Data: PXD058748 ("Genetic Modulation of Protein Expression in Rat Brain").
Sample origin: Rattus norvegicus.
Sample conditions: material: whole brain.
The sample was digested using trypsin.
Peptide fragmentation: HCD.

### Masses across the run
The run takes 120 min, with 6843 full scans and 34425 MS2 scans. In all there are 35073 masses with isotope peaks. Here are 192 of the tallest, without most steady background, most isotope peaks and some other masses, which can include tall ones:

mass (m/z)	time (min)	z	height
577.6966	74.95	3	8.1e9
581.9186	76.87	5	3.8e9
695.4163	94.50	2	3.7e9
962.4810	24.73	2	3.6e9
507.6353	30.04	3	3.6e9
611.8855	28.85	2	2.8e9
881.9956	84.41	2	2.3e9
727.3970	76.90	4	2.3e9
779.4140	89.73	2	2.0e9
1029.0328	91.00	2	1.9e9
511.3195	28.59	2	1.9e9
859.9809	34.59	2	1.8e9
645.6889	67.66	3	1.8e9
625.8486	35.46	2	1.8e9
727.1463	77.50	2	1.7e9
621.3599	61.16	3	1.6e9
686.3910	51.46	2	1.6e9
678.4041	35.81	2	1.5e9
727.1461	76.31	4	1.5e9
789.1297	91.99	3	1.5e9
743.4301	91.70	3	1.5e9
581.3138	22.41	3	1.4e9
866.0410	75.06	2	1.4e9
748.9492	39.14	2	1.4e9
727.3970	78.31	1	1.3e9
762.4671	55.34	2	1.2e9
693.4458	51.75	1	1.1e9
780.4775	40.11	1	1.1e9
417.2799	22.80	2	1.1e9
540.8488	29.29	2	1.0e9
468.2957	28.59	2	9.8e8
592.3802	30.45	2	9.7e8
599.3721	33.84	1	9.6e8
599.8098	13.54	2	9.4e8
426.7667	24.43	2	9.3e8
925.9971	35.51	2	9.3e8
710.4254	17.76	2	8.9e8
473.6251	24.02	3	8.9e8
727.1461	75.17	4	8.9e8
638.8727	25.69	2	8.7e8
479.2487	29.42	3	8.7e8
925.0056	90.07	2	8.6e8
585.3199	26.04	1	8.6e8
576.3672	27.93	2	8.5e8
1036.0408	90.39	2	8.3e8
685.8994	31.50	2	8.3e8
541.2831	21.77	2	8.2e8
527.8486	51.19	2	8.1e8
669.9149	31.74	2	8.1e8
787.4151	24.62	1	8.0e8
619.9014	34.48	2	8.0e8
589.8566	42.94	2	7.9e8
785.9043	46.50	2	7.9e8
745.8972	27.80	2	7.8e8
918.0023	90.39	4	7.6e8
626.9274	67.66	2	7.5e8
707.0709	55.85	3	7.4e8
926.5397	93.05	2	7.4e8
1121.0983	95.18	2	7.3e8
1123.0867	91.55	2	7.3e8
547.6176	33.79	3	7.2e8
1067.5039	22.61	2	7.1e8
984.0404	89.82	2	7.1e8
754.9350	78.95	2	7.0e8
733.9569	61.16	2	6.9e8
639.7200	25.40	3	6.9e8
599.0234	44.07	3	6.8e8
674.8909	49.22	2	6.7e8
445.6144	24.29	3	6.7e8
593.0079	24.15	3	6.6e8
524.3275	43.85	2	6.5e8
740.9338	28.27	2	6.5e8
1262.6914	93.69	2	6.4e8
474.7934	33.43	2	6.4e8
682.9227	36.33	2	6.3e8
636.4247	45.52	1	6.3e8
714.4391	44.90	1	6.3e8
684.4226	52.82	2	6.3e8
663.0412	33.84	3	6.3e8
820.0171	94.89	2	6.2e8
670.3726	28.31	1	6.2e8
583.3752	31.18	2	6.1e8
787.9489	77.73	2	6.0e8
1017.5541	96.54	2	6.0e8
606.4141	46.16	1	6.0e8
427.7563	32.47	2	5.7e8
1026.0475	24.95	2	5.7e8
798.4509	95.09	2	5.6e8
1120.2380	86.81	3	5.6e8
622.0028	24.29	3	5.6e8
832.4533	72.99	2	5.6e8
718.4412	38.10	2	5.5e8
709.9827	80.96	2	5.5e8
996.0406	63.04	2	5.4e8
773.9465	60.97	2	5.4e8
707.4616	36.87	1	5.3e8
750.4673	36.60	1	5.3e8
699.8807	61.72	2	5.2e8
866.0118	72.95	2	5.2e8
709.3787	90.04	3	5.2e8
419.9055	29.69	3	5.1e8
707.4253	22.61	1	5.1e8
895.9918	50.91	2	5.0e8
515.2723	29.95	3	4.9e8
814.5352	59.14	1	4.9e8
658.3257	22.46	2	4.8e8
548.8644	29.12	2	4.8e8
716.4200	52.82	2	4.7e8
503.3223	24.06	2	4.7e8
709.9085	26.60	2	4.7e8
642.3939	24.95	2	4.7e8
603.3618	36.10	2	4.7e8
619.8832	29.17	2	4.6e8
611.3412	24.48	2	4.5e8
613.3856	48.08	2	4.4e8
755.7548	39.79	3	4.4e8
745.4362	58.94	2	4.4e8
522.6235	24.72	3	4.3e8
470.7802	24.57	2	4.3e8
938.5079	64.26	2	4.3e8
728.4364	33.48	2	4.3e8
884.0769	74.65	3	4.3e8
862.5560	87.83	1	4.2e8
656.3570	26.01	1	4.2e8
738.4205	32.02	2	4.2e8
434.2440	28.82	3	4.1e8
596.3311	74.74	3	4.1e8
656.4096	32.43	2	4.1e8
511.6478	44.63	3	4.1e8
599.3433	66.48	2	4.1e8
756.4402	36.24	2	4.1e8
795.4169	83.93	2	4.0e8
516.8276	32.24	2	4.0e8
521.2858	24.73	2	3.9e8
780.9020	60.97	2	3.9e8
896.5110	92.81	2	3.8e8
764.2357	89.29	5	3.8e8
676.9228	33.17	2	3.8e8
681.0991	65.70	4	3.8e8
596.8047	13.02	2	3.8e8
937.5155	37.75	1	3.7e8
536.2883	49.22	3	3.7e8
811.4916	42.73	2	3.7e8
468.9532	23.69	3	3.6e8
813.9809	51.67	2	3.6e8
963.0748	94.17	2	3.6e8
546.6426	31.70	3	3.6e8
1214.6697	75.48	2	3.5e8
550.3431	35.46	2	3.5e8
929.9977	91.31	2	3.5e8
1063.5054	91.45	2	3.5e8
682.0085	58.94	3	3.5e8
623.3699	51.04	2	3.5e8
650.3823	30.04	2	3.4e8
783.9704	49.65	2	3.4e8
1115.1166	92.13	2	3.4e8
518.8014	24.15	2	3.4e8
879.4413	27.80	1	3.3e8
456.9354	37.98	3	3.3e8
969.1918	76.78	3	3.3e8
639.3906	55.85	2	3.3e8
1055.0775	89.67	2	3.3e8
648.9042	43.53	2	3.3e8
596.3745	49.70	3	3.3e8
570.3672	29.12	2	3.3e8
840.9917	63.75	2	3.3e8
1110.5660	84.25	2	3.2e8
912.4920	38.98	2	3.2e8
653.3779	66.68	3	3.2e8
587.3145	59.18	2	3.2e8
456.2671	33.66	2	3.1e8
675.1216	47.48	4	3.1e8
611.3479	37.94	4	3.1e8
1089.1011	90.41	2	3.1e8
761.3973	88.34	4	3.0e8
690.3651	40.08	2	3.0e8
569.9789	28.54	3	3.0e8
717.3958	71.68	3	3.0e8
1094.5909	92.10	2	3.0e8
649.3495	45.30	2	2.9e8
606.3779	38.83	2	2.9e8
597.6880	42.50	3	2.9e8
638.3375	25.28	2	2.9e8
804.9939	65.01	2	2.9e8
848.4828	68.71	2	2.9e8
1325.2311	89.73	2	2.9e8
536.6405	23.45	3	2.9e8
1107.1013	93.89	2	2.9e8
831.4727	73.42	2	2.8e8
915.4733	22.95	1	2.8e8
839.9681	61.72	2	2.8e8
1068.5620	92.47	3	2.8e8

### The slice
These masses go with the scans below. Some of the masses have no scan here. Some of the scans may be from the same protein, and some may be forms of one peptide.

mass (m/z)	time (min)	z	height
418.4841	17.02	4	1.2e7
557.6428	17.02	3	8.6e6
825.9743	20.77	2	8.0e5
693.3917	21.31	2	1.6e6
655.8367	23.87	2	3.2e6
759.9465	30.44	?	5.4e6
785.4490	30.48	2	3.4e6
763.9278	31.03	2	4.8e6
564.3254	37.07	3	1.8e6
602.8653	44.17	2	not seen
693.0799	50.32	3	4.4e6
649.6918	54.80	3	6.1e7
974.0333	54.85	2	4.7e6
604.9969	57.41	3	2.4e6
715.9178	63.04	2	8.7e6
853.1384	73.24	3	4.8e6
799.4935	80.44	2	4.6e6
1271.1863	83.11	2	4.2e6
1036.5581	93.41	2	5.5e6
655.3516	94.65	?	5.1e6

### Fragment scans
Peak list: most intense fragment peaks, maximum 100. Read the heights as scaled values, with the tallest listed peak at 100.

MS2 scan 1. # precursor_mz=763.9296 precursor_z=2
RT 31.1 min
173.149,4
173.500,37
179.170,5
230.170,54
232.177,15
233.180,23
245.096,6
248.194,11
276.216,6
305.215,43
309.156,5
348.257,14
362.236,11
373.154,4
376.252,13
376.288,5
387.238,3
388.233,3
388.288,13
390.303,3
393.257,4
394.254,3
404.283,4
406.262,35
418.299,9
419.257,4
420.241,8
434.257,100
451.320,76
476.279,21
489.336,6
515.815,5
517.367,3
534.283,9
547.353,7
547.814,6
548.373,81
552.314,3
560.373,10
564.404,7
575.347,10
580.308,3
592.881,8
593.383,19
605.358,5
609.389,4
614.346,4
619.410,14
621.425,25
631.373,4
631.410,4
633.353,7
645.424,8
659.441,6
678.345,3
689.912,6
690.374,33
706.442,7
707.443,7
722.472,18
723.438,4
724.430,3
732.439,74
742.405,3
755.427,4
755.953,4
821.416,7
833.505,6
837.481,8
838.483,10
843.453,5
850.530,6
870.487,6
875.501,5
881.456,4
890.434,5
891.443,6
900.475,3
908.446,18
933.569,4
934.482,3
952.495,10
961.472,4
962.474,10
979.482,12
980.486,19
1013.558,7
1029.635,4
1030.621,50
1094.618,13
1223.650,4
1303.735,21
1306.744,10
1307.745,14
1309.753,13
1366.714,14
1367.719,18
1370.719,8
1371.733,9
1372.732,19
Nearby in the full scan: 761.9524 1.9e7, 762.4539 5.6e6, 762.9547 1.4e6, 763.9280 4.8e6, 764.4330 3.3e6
Matched peaks: 305.215 = cleaved tag | 362.236 = b1 | 451.320 = y1 | 476.279 = b2 | 547.353 = a3 | 548.373 = y2 | 575.347 = b3 | 619.410 = y3 | 690.374 = b4 | 706.442 = y4 | 821.416 = b5 | 837.481 = y5 | 890.434 = b6-H2O | 908.446 = b6 | 961.472 = b7-H2O | 979.482 = b7
Candidates, best first:
- [+304.2071]-GNVDMSAPK[+304.2071] - very strong, 99%
Source protein: AHNAK nucleoprotein (Ahnak, A0ABK0LFP9)

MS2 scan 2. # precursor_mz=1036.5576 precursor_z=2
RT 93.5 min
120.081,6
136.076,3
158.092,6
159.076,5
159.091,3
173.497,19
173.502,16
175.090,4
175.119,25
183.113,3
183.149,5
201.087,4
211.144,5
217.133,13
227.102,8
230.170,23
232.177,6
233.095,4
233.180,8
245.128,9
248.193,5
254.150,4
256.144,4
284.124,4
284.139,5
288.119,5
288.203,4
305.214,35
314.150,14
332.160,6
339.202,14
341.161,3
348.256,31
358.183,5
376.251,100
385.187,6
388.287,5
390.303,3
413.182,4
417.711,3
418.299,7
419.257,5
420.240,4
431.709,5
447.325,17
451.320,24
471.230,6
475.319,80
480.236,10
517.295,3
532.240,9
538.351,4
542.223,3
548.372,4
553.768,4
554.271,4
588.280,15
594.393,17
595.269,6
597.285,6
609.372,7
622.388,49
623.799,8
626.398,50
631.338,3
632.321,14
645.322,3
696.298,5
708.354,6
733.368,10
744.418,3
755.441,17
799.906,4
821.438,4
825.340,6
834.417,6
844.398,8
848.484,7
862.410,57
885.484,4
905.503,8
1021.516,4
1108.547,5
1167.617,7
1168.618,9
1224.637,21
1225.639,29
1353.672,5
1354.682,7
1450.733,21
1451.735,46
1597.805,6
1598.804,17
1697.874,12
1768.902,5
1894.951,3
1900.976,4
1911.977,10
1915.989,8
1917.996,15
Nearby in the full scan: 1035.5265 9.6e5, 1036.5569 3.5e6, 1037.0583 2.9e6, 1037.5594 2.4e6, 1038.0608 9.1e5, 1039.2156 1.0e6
Matched peaks: 120.081 = imm F | 158.092 = y1-NH3 | 159.091 = imm W | 175.119 = y1 | 183.149 = PL-CO internal | 211.144 = PL internal | 217.133 = FP-CO internal | 227.102 = PE internal | 245.128 = FP internal | 256.144 = PW-CO internal | 284.124 = PEG internal | 284.139 = PW internal | 288.203 = y2 | 305.214 = cleaved tag | 339.202 = PLQ internal | 341.161 = GPW internal | 348.256 = a1 | 376.251 = b1 | 413.182 = PWE internal | 447.325 = a2 | 475.319 = b2 | 542.223 = PWEE internal | 594.393 = a3 | 609.372 = y5-NH3 | 622.388 = b3 | 626.398 = y5 | 696.298 = PEGPWE internal | 755.441 = y6 | 848.484 = b5 | 905.503 = b6 | 1167.617 = y9 | 1168.618 = y9 iso1 | 1224.637 = y10 | 1225.639 = y10 iso1 | 1353.672 = y11 | 1354.682 = y11 iso1 | 1450.733 = y12 | 1597.805 = y13
Candidates, best first:
- [+304.2071]-AVFPEGPWEEPLQLR - very strong, 99%
Source protein: Arf-GAP with Rho-GAP domain, ANK repeat and PH domain-containing protein 1 (Arap1, A0A8I6AQA1)

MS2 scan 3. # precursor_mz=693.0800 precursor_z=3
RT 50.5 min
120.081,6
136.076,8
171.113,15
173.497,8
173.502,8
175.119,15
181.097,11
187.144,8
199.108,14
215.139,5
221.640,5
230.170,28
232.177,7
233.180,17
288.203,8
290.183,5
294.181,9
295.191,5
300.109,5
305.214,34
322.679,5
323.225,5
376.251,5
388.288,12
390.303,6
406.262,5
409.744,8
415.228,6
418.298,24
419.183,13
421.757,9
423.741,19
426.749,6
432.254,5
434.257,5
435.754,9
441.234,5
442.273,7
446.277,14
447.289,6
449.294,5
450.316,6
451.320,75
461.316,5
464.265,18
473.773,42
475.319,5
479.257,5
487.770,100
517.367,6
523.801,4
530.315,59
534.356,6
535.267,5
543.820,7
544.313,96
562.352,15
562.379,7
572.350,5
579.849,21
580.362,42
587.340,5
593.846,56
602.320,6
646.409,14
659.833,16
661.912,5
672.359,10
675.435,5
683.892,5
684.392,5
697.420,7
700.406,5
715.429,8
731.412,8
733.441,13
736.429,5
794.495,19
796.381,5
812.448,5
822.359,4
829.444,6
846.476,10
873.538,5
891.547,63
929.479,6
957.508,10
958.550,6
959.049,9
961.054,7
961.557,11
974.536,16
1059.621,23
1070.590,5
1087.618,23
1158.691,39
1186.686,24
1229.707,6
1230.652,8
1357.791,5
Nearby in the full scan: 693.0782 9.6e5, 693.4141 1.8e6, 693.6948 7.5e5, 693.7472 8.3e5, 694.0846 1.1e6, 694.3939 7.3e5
Matched peaks: 171.113 = PT-CO internal | 181.097 = PT-H2O internal | 187.144 = TL-CO internal | 199.108 = PT internal | 215.139 = TL internal | 295.191 = b2^2+ | 305.214 = cleaved tag | 415.228 = b4-NH3^2+ | 423.741 = b4^2+ | 441.234 = PTLE internal | 446.277 = y5^2+ | 451.320 = y1 | 461.316 = b1 | 479.257 = b5-NH3^2+ | 487.770 = b5^2+ | 544.313 = b6^2+ | 562.352 = y2-H2O | 572.350 = b2-NH3 | 580.362 = y2 | 593.846 = b7^2+ | 675.435 = y3-H2O | 683.892 = b9-H2O^2+ | 684.392 = b9-H2O^2+ iso1 | 700.406 = b3-NH3 | 794.495 = y4 | 829.444 = b4-NH3 | 846.476 = b4 | 873.538 = y5-H2O | 891.547 = y5 | 957.508 = b5-NH3 | 974.536 = b5 | 1059.621 = a6 | 1070.590 = b6-NH3 | 1087.618 = b6 | 1158.691 = a7 | 1186.686 = b7
Candidates, best first:
- [+304.2071]-RQQEQLVPTLEK[+304.2071] - very strong, 99%
Source protein: Fatty acid synthase (Fasn, P12785)

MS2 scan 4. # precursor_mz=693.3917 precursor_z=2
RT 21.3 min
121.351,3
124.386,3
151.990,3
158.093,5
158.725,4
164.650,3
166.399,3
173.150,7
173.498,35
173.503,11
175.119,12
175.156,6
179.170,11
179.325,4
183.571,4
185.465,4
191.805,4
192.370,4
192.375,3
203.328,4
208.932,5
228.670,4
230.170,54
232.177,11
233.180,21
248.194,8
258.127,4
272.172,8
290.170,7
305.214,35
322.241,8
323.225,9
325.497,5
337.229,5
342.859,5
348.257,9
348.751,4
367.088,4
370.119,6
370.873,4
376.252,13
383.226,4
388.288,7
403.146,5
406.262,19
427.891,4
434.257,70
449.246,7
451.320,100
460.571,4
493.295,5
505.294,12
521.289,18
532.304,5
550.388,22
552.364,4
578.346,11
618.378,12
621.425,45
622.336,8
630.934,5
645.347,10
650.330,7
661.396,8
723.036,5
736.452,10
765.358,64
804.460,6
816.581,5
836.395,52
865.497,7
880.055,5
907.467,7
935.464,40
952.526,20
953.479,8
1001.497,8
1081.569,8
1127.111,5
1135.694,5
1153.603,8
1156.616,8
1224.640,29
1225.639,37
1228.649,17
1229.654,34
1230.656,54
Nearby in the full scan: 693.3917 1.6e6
Matched peaks: 305.214 = cleaved tag | 403.146 = SEDA internal | 406.262 = a1 | 434.257 = b1 | 451.320 = y1 | 493.295 = a2 | 521.289 = b2 | 550.388 = y2 | 621.425 = y3 | 622.336 = a3 | 650.330 = b3 | 736.452 = y4 | 765.358 = b4 | 836.395 = b5 | 865.497 = y5 | 907.467 = a6 | 935.464 = b6 | 952.526 = y6
Candidates, best first:
- [+304.2071]-ESEDAVK[+304.2071] - very strong, 98%
Source protein: Kazrin (Kazn, Q5FWS6)

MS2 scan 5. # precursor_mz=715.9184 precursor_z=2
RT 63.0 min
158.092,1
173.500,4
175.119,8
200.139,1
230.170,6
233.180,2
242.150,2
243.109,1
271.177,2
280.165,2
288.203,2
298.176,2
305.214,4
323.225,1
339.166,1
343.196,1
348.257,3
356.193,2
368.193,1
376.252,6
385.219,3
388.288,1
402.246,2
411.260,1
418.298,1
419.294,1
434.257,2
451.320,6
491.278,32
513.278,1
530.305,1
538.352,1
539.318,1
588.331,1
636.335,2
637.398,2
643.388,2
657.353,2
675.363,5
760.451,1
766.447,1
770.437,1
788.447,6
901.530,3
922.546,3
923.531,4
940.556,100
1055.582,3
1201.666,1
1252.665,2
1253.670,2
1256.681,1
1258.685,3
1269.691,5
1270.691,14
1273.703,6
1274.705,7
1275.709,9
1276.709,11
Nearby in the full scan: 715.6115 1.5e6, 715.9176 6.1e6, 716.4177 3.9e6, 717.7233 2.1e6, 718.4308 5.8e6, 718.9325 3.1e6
Matched peaks: 158.092 = y1-NH3 | 175.119 = y1 | 242.150 = LQ internal | 243.109 = QN internal | 271.177 = y2-NH3 | 280.165 = PSI-H2O internal | 288.203 = y2 | 298.176 = PSI internal | 305.214 = cleaved tag | 348.257 = a1 | 356.193 = LQN internal | 376.252 = b1 | 385.219 = y3-NH3 | 402.246 = y3 | 411.260 = PSIL internal | 491.278 = b2 | 513.278 = y4-NH3 | 530.305 = y4 | 539.318 = PSILQ internal | 588.331 = b3 | 643.388 = y5 | 657.353 = b4-H2O | 675.363 = b4 | 760.451 = a5 | 770.437 = b5-H2O | 788.447 = b5 | 901.530 = b6 | 922.546 = y8-H2O | 923.531 = y8-NH3 | 940.556 = y8 | 1055.582 = y9
Candidates, best first:
- [+304.2071]-ADPSILQNLR - very strong, 99%
Source protein: Coiled-coil domain-containing protein 93 (Ccdc93, Q5BJT7)

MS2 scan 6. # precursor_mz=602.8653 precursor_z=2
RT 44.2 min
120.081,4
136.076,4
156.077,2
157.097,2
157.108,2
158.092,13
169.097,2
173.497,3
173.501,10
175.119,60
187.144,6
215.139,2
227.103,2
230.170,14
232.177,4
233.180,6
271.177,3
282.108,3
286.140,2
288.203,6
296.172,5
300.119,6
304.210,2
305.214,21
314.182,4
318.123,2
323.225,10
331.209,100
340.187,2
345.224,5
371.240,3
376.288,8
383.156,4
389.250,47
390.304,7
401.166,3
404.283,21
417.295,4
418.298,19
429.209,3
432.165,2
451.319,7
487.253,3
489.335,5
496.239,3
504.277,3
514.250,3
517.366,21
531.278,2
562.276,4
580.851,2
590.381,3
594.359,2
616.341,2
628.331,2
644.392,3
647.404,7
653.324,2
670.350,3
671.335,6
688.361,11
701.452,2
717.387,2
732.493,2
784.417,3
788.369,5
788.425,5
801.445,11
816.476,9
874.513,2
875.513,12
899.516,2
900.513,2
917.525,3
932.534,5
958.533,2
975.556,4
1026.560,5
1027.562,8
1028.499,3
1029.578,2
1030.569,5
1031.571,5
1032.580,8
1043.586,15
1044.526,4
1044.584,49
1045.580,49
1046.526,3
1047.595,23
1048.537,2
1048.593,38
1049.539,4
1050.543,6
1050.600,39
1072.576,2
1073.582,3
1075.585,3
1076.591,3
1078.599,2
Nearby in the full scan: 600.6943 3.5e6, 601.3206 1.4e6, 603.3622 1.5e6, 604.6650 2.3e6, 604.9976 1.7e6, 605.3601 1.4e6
Matched peaks: 157.108 = y1-H2O | 158.092 = y1-NH3 | 175.119 = y1 | 271.177 = y2-NH3 | 282.108 = PSD-H2O internal | 288.203 = y2 | 300.119 = PSD internal | 305.214 = cleaved tag | 371.240 = y3-H2O | 376.288 = a1 | 389.250 = y3 | 401.166 = PSDT internal | 404.283 = b1 | 487.253 = y4-NH3 | 504.277 = y4 | 514.250 = PSDTL internal | 517.366 = b2 | 670.350 = y6-H2O | 671.335 = y6-NH3 | 688.361 = y6 | 701.452 = b4 | 784.417 = y7-NH3 | 801.445 = y7 | 816.476 = b5 | 899.516 = b6-H2O | 917.525 = b6
Candidates, best first:
- [+304.2071]-VLPSDTLR - very strong, 99%
Source protein: Ubiquitin carboxyl-terminal hydrolase 54 (Usp54, Q6IE24)
Likely interfering peptide: [+304.2071]-LATGLDGVR [z=2] - 331.209 = y3 | 489.335 = b2 | 590.381 = b3 | 616.341 = y6 | 647.404 = b4 | 717.387 = y7 | 788.425 = y8 | 875.513 = b6 | 932.534 = b7

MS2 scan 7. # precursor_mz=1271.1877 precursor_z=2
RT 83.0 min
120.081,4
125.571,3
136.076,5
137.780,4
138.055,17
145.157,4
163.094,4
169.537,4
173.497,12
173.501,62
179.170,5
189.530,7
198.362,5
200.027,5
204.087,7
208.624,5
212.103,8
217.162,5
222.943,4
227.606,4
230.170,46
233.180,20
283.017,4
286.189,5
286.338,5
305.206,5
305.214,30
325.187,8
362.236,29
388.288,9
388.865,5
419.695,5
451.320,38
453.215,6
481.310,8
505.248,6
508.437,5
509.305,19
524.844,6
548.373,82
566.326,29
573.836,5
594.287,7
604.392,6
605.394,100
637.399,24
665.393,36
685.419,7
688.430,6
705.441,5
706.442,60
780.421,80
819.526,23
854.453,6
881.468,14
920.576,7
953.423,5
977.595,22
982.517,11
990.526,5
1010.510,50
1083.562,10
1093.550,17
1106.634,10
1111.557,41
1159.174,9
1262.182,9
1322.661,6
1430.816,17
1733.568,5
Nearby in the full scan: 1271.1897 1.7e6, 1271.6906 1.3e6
Matched peaks: 120.081 = imm F | 212.103 = PN internal | 305.214 = cleaved tag | 325.187 = PNL internal | 362.236 = b1 | 451.320 = y1 | 481.310 = a2 | 509.305 = b2 | 548.373 = y2 | 566.326 = b3 | 605.394 = y3 | 637.399 = a4 | 665.393 = b4 | 688.430 = y4-H2O | 706.442 = y4 | 780.421 = b5 | 819.526 = y5 | 881.468 = b6 | 920.576 = y6 | 977.595 = y7 | 982.517 = a7 | 1010.510 = b7 | 1083.562 = a8 | 1093.550 = b8-H2O | 1106.634 = y8 | 1111.557 = b8 | 1262.182 = precursor-H2O^2+ | 1322.661 = b10 | 1430.816 = y11
Candidates, best first:
- [+304.2071]-GFGVDTETPNLEGTLTGPK[+304.2071] - very strong, 99%
Source protein: AHNAK nucleoprotein (Ahnak, A0ABK0LFP9)

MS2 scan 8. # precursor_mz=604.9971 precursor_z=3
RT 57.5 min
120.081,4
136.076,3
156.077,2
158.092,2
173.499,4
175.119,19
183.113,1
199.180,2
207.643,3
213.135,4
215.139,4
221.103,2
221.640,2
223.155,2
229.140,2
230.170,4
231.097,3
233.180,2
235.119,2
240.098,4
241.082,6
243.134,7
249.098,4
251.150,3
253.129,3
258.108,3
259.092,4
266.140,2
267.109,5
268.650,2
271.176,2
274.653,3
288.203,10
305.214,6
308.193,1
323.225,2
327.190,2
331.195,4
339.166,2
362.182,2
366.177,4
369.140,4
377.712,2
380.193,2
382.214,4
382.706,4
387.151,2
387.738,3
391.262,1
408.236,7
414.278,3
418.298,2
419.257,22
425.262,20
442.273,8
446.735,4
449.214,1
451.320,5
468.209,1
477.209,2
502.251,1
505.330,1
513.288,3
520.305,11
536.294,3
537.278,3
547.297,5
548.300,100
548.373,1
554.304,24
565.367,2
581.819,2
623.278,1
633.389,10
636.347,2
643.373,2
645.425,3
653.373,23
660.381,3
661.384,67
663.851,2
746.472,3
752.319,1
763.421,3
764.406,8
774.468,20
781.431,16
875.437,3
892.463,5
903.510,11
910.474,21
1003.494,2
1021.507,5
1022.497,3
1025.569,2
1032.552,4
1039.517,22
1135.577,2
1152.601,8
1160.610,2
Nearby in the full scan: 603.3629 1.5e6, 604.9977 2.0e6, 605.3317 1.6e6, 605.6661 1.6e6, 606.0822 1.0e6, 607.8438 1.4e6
Matched peaks: 158.092 = y1-NH3 | 175.119 = y1 | 213.135 = y3^2+ | 215.139 = EL-CO internal | 223.155 = HI-CO internal | 231.097 = EE-CO internal | 240.098 = EQ-H2O internal | 241.082 = EE-H2O internal | 243.134 = EL internal | 249.098 = EH-H2O internal | 251.150 = HI internal | 258.108 = EQ internal | 259.092 = EE internal | 267.109 = EH internal | 268.650 = y4-H2O^2+ | 271.176 = y2-NH3 | 288.203 = y2 | 305.214 = cleaved tag | 327.190 = y5^2+ | 362.182 = EHI-H2O internal | 366.177 = VEH internal | 369.140 = EEQ-H2O internal | 380.193 = EHI internal | 382.214 = y6-H2O^2+ | 382.706 = y6-NH3^2+ | 387.151 = EEQ internal | 391.262 = a1 | 408.236 = y3-NH3 | 419.257 = b1 | 425.262 = y3 | 446.735 = y7-H2O^2+ | 520.305 = a2 | 536.294 = y4-H2O | 537.278 = y4-NH3 | 548.300 = b2 | 554.304 = y4 | 633.389 = a3 | 636.347 = y5-NH3 | 643.373 = b3-H2O | 653.373 = y5 | 661.384 = b3 | 746.472 = a4 | 763.421 = y6-H2O | 764.406 = y6-NH3 | 774.468 = b4 | 781.431 = y6 | 892.463 = y7-H2O | 903.510 = b5 | 910.474 = y7 | 1021.507 = y8-H2O | 1022.497 = y8-NH3 | 1032.552 = b6 | 1039.517 = y8 | 1135.577 = y9-NH3 | 1152.601 = y9 | 1160.610 = b7
Candidates, best first:
- [+304.2071]-NELLEEQVEHIR - very strong, 99%
Source protein: Trafficking kinesin protein 1 (Trak1, A0A8I6AI05)

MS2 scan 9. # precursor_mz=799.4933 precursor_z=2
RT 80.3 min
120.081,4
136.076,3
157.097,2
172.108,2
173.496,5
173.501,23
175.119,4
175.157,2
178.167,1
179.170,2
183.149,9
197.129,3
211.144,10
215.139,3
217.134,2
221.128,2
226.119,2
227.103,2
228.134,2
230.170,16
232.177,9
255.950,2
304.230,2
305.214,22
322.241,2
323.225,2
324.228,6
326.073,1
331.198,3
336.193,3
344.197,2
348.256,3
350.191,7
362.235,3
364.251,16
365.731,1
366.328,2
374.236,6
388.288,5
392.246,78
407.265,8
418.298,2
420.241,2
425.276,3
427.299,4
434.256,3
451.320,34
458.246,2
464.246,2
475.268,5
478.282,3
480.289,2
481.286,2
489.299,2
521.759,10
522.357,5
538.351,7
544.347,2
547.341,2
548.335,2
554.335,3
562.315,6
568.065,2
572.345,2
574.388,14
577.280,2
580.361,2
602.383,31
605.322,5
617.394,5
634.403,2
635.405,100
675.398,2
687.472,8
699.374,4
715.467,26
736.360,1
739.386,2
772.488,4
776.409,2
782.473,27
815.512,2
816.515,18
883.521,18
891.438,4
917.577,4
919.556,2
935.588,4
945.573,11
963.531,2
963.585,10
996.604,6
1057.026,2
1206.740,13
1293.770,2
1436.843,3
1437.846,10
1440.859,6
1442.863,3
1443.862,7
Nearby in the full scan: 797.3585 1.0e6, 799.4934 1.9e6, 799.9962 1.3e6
Matched peaks: 120.081 = imm F | 183.149 = PL-CO internal | 197.129 = LT-H2O internal | 211.144 = PL internal | 215.139 = LT internal | 305.214 = cleaved tag | 324.228 = PLL internal | 364.251 = a1 | 392.246 = b1 | 425.276 = PLLT internal | 451.320 = y1 | 489.299 = b2 | 538.351 = y2 | 572.345 = PLLTF internal | 574.388 = a3 | 602.383 = b3 | 617.394 = y3-H2O | 635.405 = y3 | 687.472 = a4 | 715.467 = b4 | 782.473 = y4 | 816.515 = b5 | 883.521 = y5 | 935.588 = a6 | 945.573 = b6-H2O | 963.585 = b6 | 996.604 = y6 | 1206.740 = y8
Candidates, best first:
- [+304.2071]-SPLLTFPSK[+304.2071] - very strong, 99%
Source protein: Phosphatidylinositol 4-kinase alpha (Pi4ka, O08662)

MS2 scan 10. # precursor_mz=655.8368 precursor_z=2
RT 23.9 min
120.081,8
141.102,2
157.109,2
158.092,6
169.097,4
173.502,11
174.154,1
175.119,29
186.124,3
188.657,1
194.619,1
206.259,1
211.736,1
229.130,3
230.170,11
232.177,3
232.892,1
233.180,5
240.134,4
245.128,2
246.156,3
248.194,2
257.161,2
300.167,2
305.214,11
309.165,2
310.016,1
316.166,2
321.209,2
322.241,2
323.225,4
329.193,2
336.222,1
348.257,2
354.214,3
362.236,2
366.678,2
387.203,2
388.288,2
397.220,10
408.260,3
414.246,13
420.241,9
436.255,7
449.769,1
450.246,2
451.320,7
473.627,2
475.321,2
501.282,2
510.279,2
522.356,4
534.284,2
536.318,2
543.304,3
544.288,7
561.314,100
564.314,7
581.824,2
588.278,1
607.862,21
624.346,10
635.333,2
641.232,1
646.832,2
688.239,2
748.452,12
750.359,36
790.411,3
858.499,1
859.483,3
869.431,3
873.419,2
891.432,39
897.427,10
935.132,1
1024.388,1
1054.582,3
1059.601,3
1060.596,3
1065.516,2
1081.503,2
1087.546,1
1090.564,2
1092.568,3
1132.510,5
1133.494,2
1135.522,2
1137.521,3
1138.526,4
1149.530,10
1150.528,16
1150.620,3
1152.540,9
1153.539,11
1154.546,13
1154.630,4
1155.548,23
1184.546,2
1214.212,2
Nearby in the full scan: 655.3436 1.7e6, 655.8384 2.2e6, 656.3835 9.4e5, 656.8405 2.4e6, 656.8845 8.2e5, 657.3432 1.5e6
Matched peaks: 120.081 = imm F | 141.102 = PA-CO internal | 157.109 = y1-H2O | 158.092 = y1-NH3 | 169.097 = PA internal | 175.119 = y1 | 229.130 = y2-NH3 | 240.134 = PAA internal | 245.128 = FP internal | 246.156 = y2 | 300.167 = y3-NH3 | 305.214 = cleaved tag | 316.166 = FPA internal | 387.203 = FPAA internal | 397.220 = y4-NH3 | 414.246 = y4 | 420.241 = b1 | 534.284 = b3 | 544.288 = y5-NH3 | 561.314 = y5 | 635.333 = b4 | 646.832 = precursor-H2O^2+ | 750.359 = b5 | 869.431 = a6 | 873.419 = y9-H2O | 891.432 = y9 | 897.427 = b6 | 1065.516 = b8
Candidates, best first:
- [+304.2071]-DGGTDFPAAR - very strong, 99%
Source protein: Leucine-rich repeats and immunoglobulin-like domains 1 (Lrig1, M0RB60)

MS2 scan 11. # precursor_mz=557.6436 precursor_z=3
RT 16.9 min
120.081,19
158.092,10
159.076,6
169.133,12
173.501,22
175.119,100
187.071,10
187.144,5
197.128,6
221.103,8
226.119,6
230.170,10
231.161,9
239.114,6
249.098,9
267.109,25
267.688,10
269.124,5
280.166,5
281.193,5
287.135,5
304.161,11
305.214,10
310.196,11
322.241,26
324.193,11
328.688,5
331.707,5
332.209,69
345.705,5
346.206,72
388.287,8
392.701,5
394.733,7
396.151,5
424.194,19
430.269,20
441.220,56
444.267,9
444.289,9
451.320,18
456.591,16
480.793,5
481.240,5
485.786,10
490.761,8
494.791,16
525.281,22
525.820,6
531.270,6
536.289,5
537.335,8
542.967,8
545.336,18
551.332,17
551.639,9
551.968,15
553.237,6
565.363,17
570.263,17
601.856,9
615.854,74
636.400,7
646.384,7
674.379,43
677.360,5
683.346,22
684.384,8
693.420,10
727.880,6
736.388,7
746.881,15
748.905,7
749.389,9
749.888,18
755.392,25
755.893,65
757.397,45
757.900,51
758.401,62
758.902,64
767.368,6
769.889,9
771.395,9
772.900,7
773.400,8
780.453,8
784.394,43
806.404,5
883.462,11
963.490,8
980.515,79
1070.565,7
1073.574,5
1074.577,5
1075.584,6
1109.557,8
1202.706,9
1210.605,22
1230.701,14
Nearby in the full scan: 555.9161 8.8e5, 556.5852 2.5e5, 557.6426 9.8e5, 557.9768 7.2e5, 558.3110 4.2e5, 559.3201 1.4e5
Matched peaks: 158.092 = y1-NH3 | 169.133 = PV-CO internal | 175.119 = y1 | 197.128 = PV internal | 231.161 = b1^2+ | 239.114 = EH-CO internal | 249.098 = EH-H2O internal | 267.109 = EH internal | 287.135 = y2-NH3 | 304.161 = y2 | 305.214 = cleaved tag | 346.206 = b3^2+ | 392.701 = y6^2+ | 394.733 = b4^2+ | 396.151 = EHE internal | 424.194 = y3-NH3 | 441.220 = y3 | 444.267 = b5^2+ | 481.240 = TLEH internal | 485.786 = b6-H2O^2+ | 490.761 = y8^2+ | 494.791 = b6^2+ | 545.336 = b2-NH3 | 551.332 = b7^2+ | 551.639 = precursor-H2O^3+ | 551.968 = precursor-NH3^3+ | 553.237 = y4-NH3 | 570.263 = y4 | 615.854 = b8^2+ | 674.379 = b3-NH3 | 677.360 = PVTLEH internal | 683.346 = y5 | 684.384 = b9^2+ | 748.905 = b10^2+ | 767.368 = y6-NH3 | 784.394 = y6 | 883.462 = y7 | 963.490 = y8-NH3 | 980.515 = y8 | 1109.557 = y9 | 1202.706 = a8 | 1210.605 = y10 | 1230.701 = b8
Candidates, best first:
- [+304.2071]-RTEPVTLEHER - very strong, 99%
Source protein: Lysophosphatidylserine lipase ABHD12 (Abhd12, Q6AYT7)

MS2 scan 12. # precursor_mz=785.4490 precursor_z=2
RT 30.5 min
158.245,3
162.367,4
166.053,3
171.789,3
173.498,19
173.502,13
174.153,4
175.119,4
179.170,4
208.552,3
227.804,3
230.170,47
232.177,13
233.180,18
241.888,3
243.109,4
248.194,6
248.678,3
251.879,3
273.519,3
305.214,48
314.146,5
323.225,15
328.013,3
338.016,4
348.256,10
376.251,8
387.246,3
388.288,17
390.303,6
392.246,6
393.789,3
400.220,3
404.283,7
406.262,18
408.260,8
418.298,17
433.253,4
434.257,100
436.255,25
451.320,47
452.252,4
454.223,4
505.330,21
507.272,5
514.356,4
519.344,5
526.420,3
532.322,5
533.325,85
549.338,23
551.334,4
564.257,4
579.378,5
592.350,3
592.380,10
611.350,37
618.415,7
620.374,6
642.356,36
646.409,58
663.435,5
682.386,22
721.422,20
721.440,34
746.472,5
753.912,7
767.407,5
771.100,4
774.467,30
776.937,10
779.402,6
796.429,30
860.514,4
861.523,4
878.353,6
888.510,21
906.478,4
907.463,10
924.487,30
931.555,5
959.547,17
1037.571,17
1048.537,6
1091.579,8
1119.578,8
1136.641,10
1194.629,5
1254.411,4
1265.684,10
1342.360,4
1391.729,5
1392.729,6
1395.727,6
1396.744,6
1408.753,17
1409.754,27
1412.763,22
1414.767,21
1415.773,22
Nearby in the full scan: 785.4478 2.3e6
Matched peaks: 243.109 = QN internal | 305.214 = cleaved tag | 314.146 = QNA internal | 406.262 = a1 | 434.257 = b1 | 451.320 = y1 | 505.330 = a2 | 533.325 = b2 | 611.350 = y2 | 618.415 = a3 | 646.409 = b3 | 682.386 = y3 | 746.472 = a4 | 774.467 = b4 | 776.937 = precursor-NH3^2+ | 779.402 = y4-NH3 | 796.429 = y4 | 860.514 = a5 | 861.523 = a5 iso1 | 888.510 = b5 | 907.463 = y5-NH3 | 924.487 = y5 | 931.555 = a6 | 959.547 = b6 | 1037.571 = y6 | 1091.579 = a7 | 1119.578 = b7 | 1136.641 = y7
Candidates, best first:
- [+304.2071]-EVIQNAC[+57.0215]K[+304.2071] - very strong, 99%
Source protein: Clustered mitochondria protein homolog (Cluh, A0A0U1RRV5)

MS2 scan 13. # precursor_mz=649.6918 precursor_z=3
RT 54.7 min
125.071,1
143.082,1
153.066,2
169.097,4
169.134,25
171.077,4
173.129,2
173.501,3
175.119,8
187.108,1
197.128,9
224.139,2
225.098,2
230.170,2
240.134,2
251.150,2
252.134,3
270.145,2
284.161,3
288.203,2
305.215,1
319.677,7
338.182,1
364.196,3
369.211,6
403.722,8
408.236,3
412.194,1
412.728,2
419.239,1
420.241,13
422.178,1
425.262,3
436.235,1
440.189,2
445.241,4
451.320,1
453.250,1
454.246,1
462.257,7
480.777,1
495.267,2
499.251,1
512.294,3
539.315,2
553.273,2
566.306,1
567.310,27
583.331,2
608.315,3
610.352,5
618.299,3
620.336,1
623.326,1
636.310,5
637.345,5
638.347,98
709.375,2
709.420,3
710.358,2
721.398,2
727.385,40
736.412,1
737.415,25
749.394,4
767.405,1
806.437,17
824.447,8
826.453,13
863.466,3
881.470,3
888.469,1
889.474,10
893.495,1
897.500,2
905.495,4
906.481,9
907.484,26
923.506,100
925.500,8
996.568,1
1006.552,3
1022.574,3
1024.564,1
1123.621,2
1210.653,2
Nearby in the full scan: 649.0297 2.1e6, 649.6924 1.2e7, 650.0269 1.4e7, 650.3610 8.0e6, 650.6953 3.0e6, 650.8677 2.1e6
Matched peaks: 169.097 = VS-H2O internal | 169.134 = VP-CO internal | 175.119 = y1 | 187.108 = VS internal | 197.128 = VP internal | 225.098 = SH internal | 251.150 = HL internal | 284.161 = PVS internal | 288.203 = y2 | 305.215 = cleaved tag | 338.182 = SHL internal | 364.196 = y7^2+ | 408.236 = y3-NH3 | 420.241 = b1 | 425.262 = y3 | 453.250 = y9-H2O^2+ | 462.257 = y9^2+ | 495.267 = y4-NH3 | 499.251 = PVSGAS internal | 512.294 = y4 | 539.315 = a2 | 566.306 = y5-NH3 | 567.310 = b2 | 583.331 = y5 | 610.352 = a3 | 620.336 = b3-H2O | 623.326 = y6-NH3 | 638.347 = b3 | 709.375 = y7-H2O | 709.420 = a4 | 710.358 = y7-NH3 | 727.385 = y7 | 737.415 = b4 | 806.437 = b5-H2O | 824.447 = b5 | 826.453 = y8 | 897.500 = a6 | 905.495 = y9-H2O | 906.481 = y9-NH3 | 907.484 = b6-H2O | 923.506 = y9 | 925.500 = b6 | 996.568 = a7 | 1006.552 = b7-H2O | 1022.574 = y10 | 1024.564 = b7 | 1123.621 = y11 | 1210.653 = y12
Candidates, best first:
- [+304.2071]-DFAVSTVPVSGASHLR - very strong, 99%
Source protein: Putative hydrolase DDAH2 (Ddah2, Q6MG60)

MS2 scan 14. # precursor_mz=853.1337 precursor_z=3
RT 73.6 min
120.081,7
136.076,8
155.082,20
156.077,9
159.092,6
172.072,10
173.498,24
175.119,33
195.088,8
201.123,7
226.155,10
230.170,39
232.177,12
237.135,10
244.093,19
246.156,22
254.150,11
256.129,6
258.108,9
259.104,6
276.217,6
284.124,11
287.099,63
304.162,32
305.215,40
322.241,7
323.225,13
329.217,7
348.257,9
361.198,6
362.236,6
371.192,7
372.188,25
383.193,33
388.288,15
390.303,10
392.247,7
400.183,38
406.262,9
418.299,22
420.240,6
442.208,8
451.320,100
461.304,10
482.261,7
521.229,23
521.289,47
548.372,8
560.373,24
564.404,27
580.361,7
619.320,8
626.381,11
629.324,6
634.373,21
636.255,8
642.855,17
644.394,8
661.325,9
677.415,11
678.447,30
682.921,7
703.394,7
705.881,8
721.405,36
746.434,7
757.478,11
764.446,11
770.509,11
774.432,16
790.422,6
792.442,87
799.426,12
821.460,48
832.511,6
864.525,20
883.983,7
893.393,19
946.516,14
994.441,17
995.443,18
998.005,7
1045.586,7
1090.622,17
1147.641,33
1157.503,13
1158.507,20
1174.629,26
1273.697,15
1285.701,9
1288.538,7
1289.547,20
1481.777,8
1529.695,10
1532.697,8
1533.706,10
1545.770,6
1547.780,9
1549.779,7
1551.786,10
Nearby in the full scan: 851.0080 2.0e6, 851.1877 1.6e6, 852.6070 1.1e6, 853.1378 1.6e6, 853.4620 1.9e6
Matched peaks: 159.092 = imm W | 254.150 = PGV internal | 256.129 = SAP internal | 284.124 = GPE internal | 305.215 = cleaved tag | 383.193 = PGVE internal | 406.262 = b1 | 451.320 = y1 | 482.261 = PGVEV internal | 521.289 = b2 | 564.404 = y2 | 619.320 = PGVEVH internal | 634.373 = b3 | 642.855 = y8^2+ | 678.447 = y3 | 703.394 = b4-H2O | 705.881 = b11^2+ | 721.405 = b4 | 764.446 = a5 | 774.432 = b5-H2O | 792.442 = b5 | 864.525 = y4 | 946.516 = b7 | 1045.586 = b8 | 1090.622 = y6 | 1147.641 = y7 | 1174.629 = b9 | 1273.697 = b10
Candidates, best first:
- [+304.2071]-TDISAPGVEVHGPEWNLK[+304.2071] - very strong, 99%
Source protein: AHNAK nucleoprotein (Ahnak, A0ABK0LFP9)

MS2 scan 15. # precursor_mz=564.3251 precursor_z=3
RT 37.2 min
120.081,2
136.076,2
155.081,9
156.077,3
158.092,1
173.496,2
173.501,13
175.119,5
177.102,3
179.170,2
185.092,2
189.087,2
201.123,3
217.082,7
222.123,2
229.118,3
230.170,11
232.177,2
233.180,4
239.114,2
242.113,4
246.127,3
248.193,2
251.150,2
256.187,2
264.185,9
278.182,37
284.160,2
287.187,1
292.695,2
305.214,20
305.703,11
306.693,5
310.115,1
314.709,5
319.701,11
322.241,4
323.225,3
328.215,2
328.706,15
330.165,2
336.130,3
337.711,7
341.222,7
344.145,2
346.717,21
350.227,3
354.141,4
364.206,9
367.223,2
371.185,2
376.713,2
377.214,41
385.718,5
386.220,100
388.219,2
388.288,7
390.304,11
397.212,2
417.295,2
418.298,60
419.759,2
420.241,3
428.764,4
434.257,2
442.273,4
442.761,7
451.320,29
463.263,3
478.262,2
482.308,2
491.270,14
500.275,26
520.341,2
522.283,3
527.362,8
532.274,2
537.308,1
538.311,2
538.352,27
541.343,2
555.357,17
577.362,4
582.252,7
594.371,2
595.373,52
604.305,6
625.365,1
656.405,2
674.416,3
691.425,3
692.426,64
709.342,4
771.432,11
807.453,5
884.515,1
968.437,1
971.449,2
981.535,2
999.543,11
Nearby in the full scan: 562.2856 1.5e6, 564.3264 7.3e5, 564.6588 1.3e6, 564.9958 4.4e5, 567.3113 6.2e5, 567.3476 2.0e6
Matched peaks: 155.081 = PG internal | 189.087 = TD-CO internal | 201.123 = DL-CO internal | 217.082 = TD internal | 229.118 = DL internal | 239.114 = HT internal | 242.113 = PGS internal | 278.182 = b2^2+ | 305.214 = cleaved tag | 319.701 = b3-H2O^2+ | 328.706 = b3^2+ | 330.165 = TDL internal | 336.130 = HTD-H2O internal | 337.711 = y4-H2O^2+ | 344.145 = DLD internal | 346.717 = y4^2+ | 354.141 = HTD internal | 377.214 = b4-H2O^2+ | 386.220 = b4^2+ | 390.304 = a1 | 418.298 = b1 | 442.761 = b5^2+ | 451.320 = y1 | 491.270 = b6-H2O^2+ | 500.275 = b6^2+ | 520.341 = y2-H2O | 527.362 = a2 | 538.352 = y2 | 555.357 = b2 | 577.362 = y3-H2O | 595.373 = y3 | 656.405 = b3 | 674.416 = y4-H2O | 692.426 = y4 | 771.432 = b4 | 807.453 = y5 | 884.515 = b5 | 981.535 = b6-H2O | 999.543 = b6
Candidates, best first:
- [+304.2071]-LHTDLDPGSK[+304.2071] - very strong, 99%
Source protein: Cadherin-8 (Cdh8, O54800)

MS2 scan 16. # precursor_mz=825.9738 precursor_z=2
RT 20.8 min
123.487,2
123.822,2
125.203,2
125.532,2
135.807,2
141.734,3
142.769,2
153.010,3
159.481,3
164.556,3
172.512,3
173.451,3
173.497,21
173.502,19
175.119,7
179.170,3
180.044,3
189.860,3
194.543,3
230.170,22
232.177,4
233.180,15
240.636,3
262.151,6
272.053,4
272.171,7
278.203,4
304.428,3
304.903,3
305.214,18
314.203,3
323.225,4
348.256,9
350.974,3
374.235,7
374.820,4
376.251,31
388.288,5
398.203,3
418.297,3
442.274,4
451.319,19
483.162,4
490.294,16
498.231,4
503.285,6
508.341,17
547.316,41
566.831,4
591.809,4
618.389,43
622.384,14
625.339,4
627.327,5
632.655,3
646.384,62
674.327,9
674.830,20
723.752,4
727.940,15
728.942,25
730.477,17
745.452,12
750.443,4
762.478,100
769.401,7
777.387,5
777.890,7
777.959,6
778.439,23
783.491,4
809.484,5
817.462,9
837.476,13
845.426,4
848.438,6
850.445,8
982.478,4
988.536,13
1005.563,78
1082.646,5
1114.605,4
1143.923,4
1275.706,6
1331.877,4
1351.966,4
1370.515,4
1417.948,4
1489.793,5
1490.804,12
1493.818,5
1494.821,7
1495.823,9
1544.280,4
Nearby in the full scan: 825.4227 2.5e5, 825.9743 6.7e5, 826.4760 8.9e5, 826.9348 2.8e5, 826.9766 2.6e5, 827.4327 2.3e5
Matched peaks: 305.214 = cleaved tag | 348.256 = a1 | 376.251 = b1 | 451.319 = y1 | 490.294 = b2 | 498.231 = PASQN internal | 503.285 = y7^2+ | 508.341 = y2 | 547.316 = b3 | 618.389 = a4 | 622.384 = y3 | 646.384 = b4 | 750.443 = y4 | 817.462 = precursor-NH3^2+ | 837.476 = y5 | 988.536 = y7-NH3 | 1005.563 = y7 | 1275.706 = y10
Candidates, best first:
- [+304.2071]-ANGVPASQNGK[+304.2071] - very strong, 99%
Source protein: Nucleolar and coiled-body phosphoprotein 1 (Nolc1, P41777)

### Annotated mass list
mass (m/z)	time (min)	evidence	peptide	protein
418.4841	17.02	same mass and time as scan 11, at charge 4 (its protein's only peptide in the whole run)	[+304.2071]-RTEPVTLEHER	Abhd12 (rests on one peptide)
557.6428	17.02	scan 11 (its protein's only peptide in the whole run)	[+304.2071]-RTEPVTLEHER	Abhd12 (rests on one peptide)
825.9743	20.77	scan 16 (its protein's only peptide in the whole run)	[+304.2071]-ANGVPASQNGK[+304.2071]	Nolc1 (rests on one peptide)
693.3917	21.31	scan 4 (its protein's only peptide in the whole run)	[+304.2071]-ESEDAVK[+304.2071]	Kazn (rests on one peptide)
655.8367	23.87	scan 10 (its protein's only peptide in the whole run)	[+304.2071]-DGGTDFPAAR	Lrig1 (rests on one peptide)
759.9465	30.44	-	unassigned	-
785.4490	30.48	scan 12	[+304.2071]-EVIQNAC[+57.0215]K[+304.2071]	Cluh
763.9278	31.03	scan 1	[+304.2071]-GNVDMSAPK[+304.2071]	Ahnak
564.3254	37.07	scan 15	[+304.2071]-LHTDLDPGSK[+304.2071]	Cdh8
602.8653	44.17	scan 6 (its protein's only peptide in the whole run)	[+304.2071]-VLPSDTLR	Usp54 (rests on one peptide)
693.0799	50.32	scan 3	[+304.2071]-RQQEQLVPTLEK[+304.2071]	Fasn
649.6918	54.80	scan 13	[+304.2071]-DFAVSTVPVSGASHLR	Ddah2
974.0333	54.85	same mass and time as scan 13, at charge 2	[+304.2071]-DFAVSTVPVSGASHLR	Ddah2
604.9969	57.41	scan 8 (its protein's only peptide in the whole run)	[+304.2071]-NELLEEQVEHIR	Trak1 (rests on one peptide)
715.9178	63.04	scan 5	[+304.2071]-ADPSILQNLR	Ccdc93
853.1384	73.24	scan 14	[+304.2071]-TDISAPGVEVHGPEWNLK[+304.2071]	Ahnak
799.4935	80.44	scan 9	[+304.2071]-SPLLTFPSK[+304.2071]	Pi4ka
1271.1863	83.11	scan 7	[+304.2071]-GFGVDTETPNLEGTLTGPK[+304.2071]	Ahnak
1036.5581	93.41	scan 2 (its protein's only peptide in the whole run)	[+304.2071]-AVFPEGPWEEPLQLR	Arap1 (rests on one peptide)
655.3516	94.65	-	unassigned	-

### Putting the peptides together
- Scans 1, 7 and 14: 3 peptides of AHNAK nucleoprotein (Ahnak, A0ABK0LFP9). These scans cover residues 575-593, 647-664 and 1113-1121 of its 5678 residues.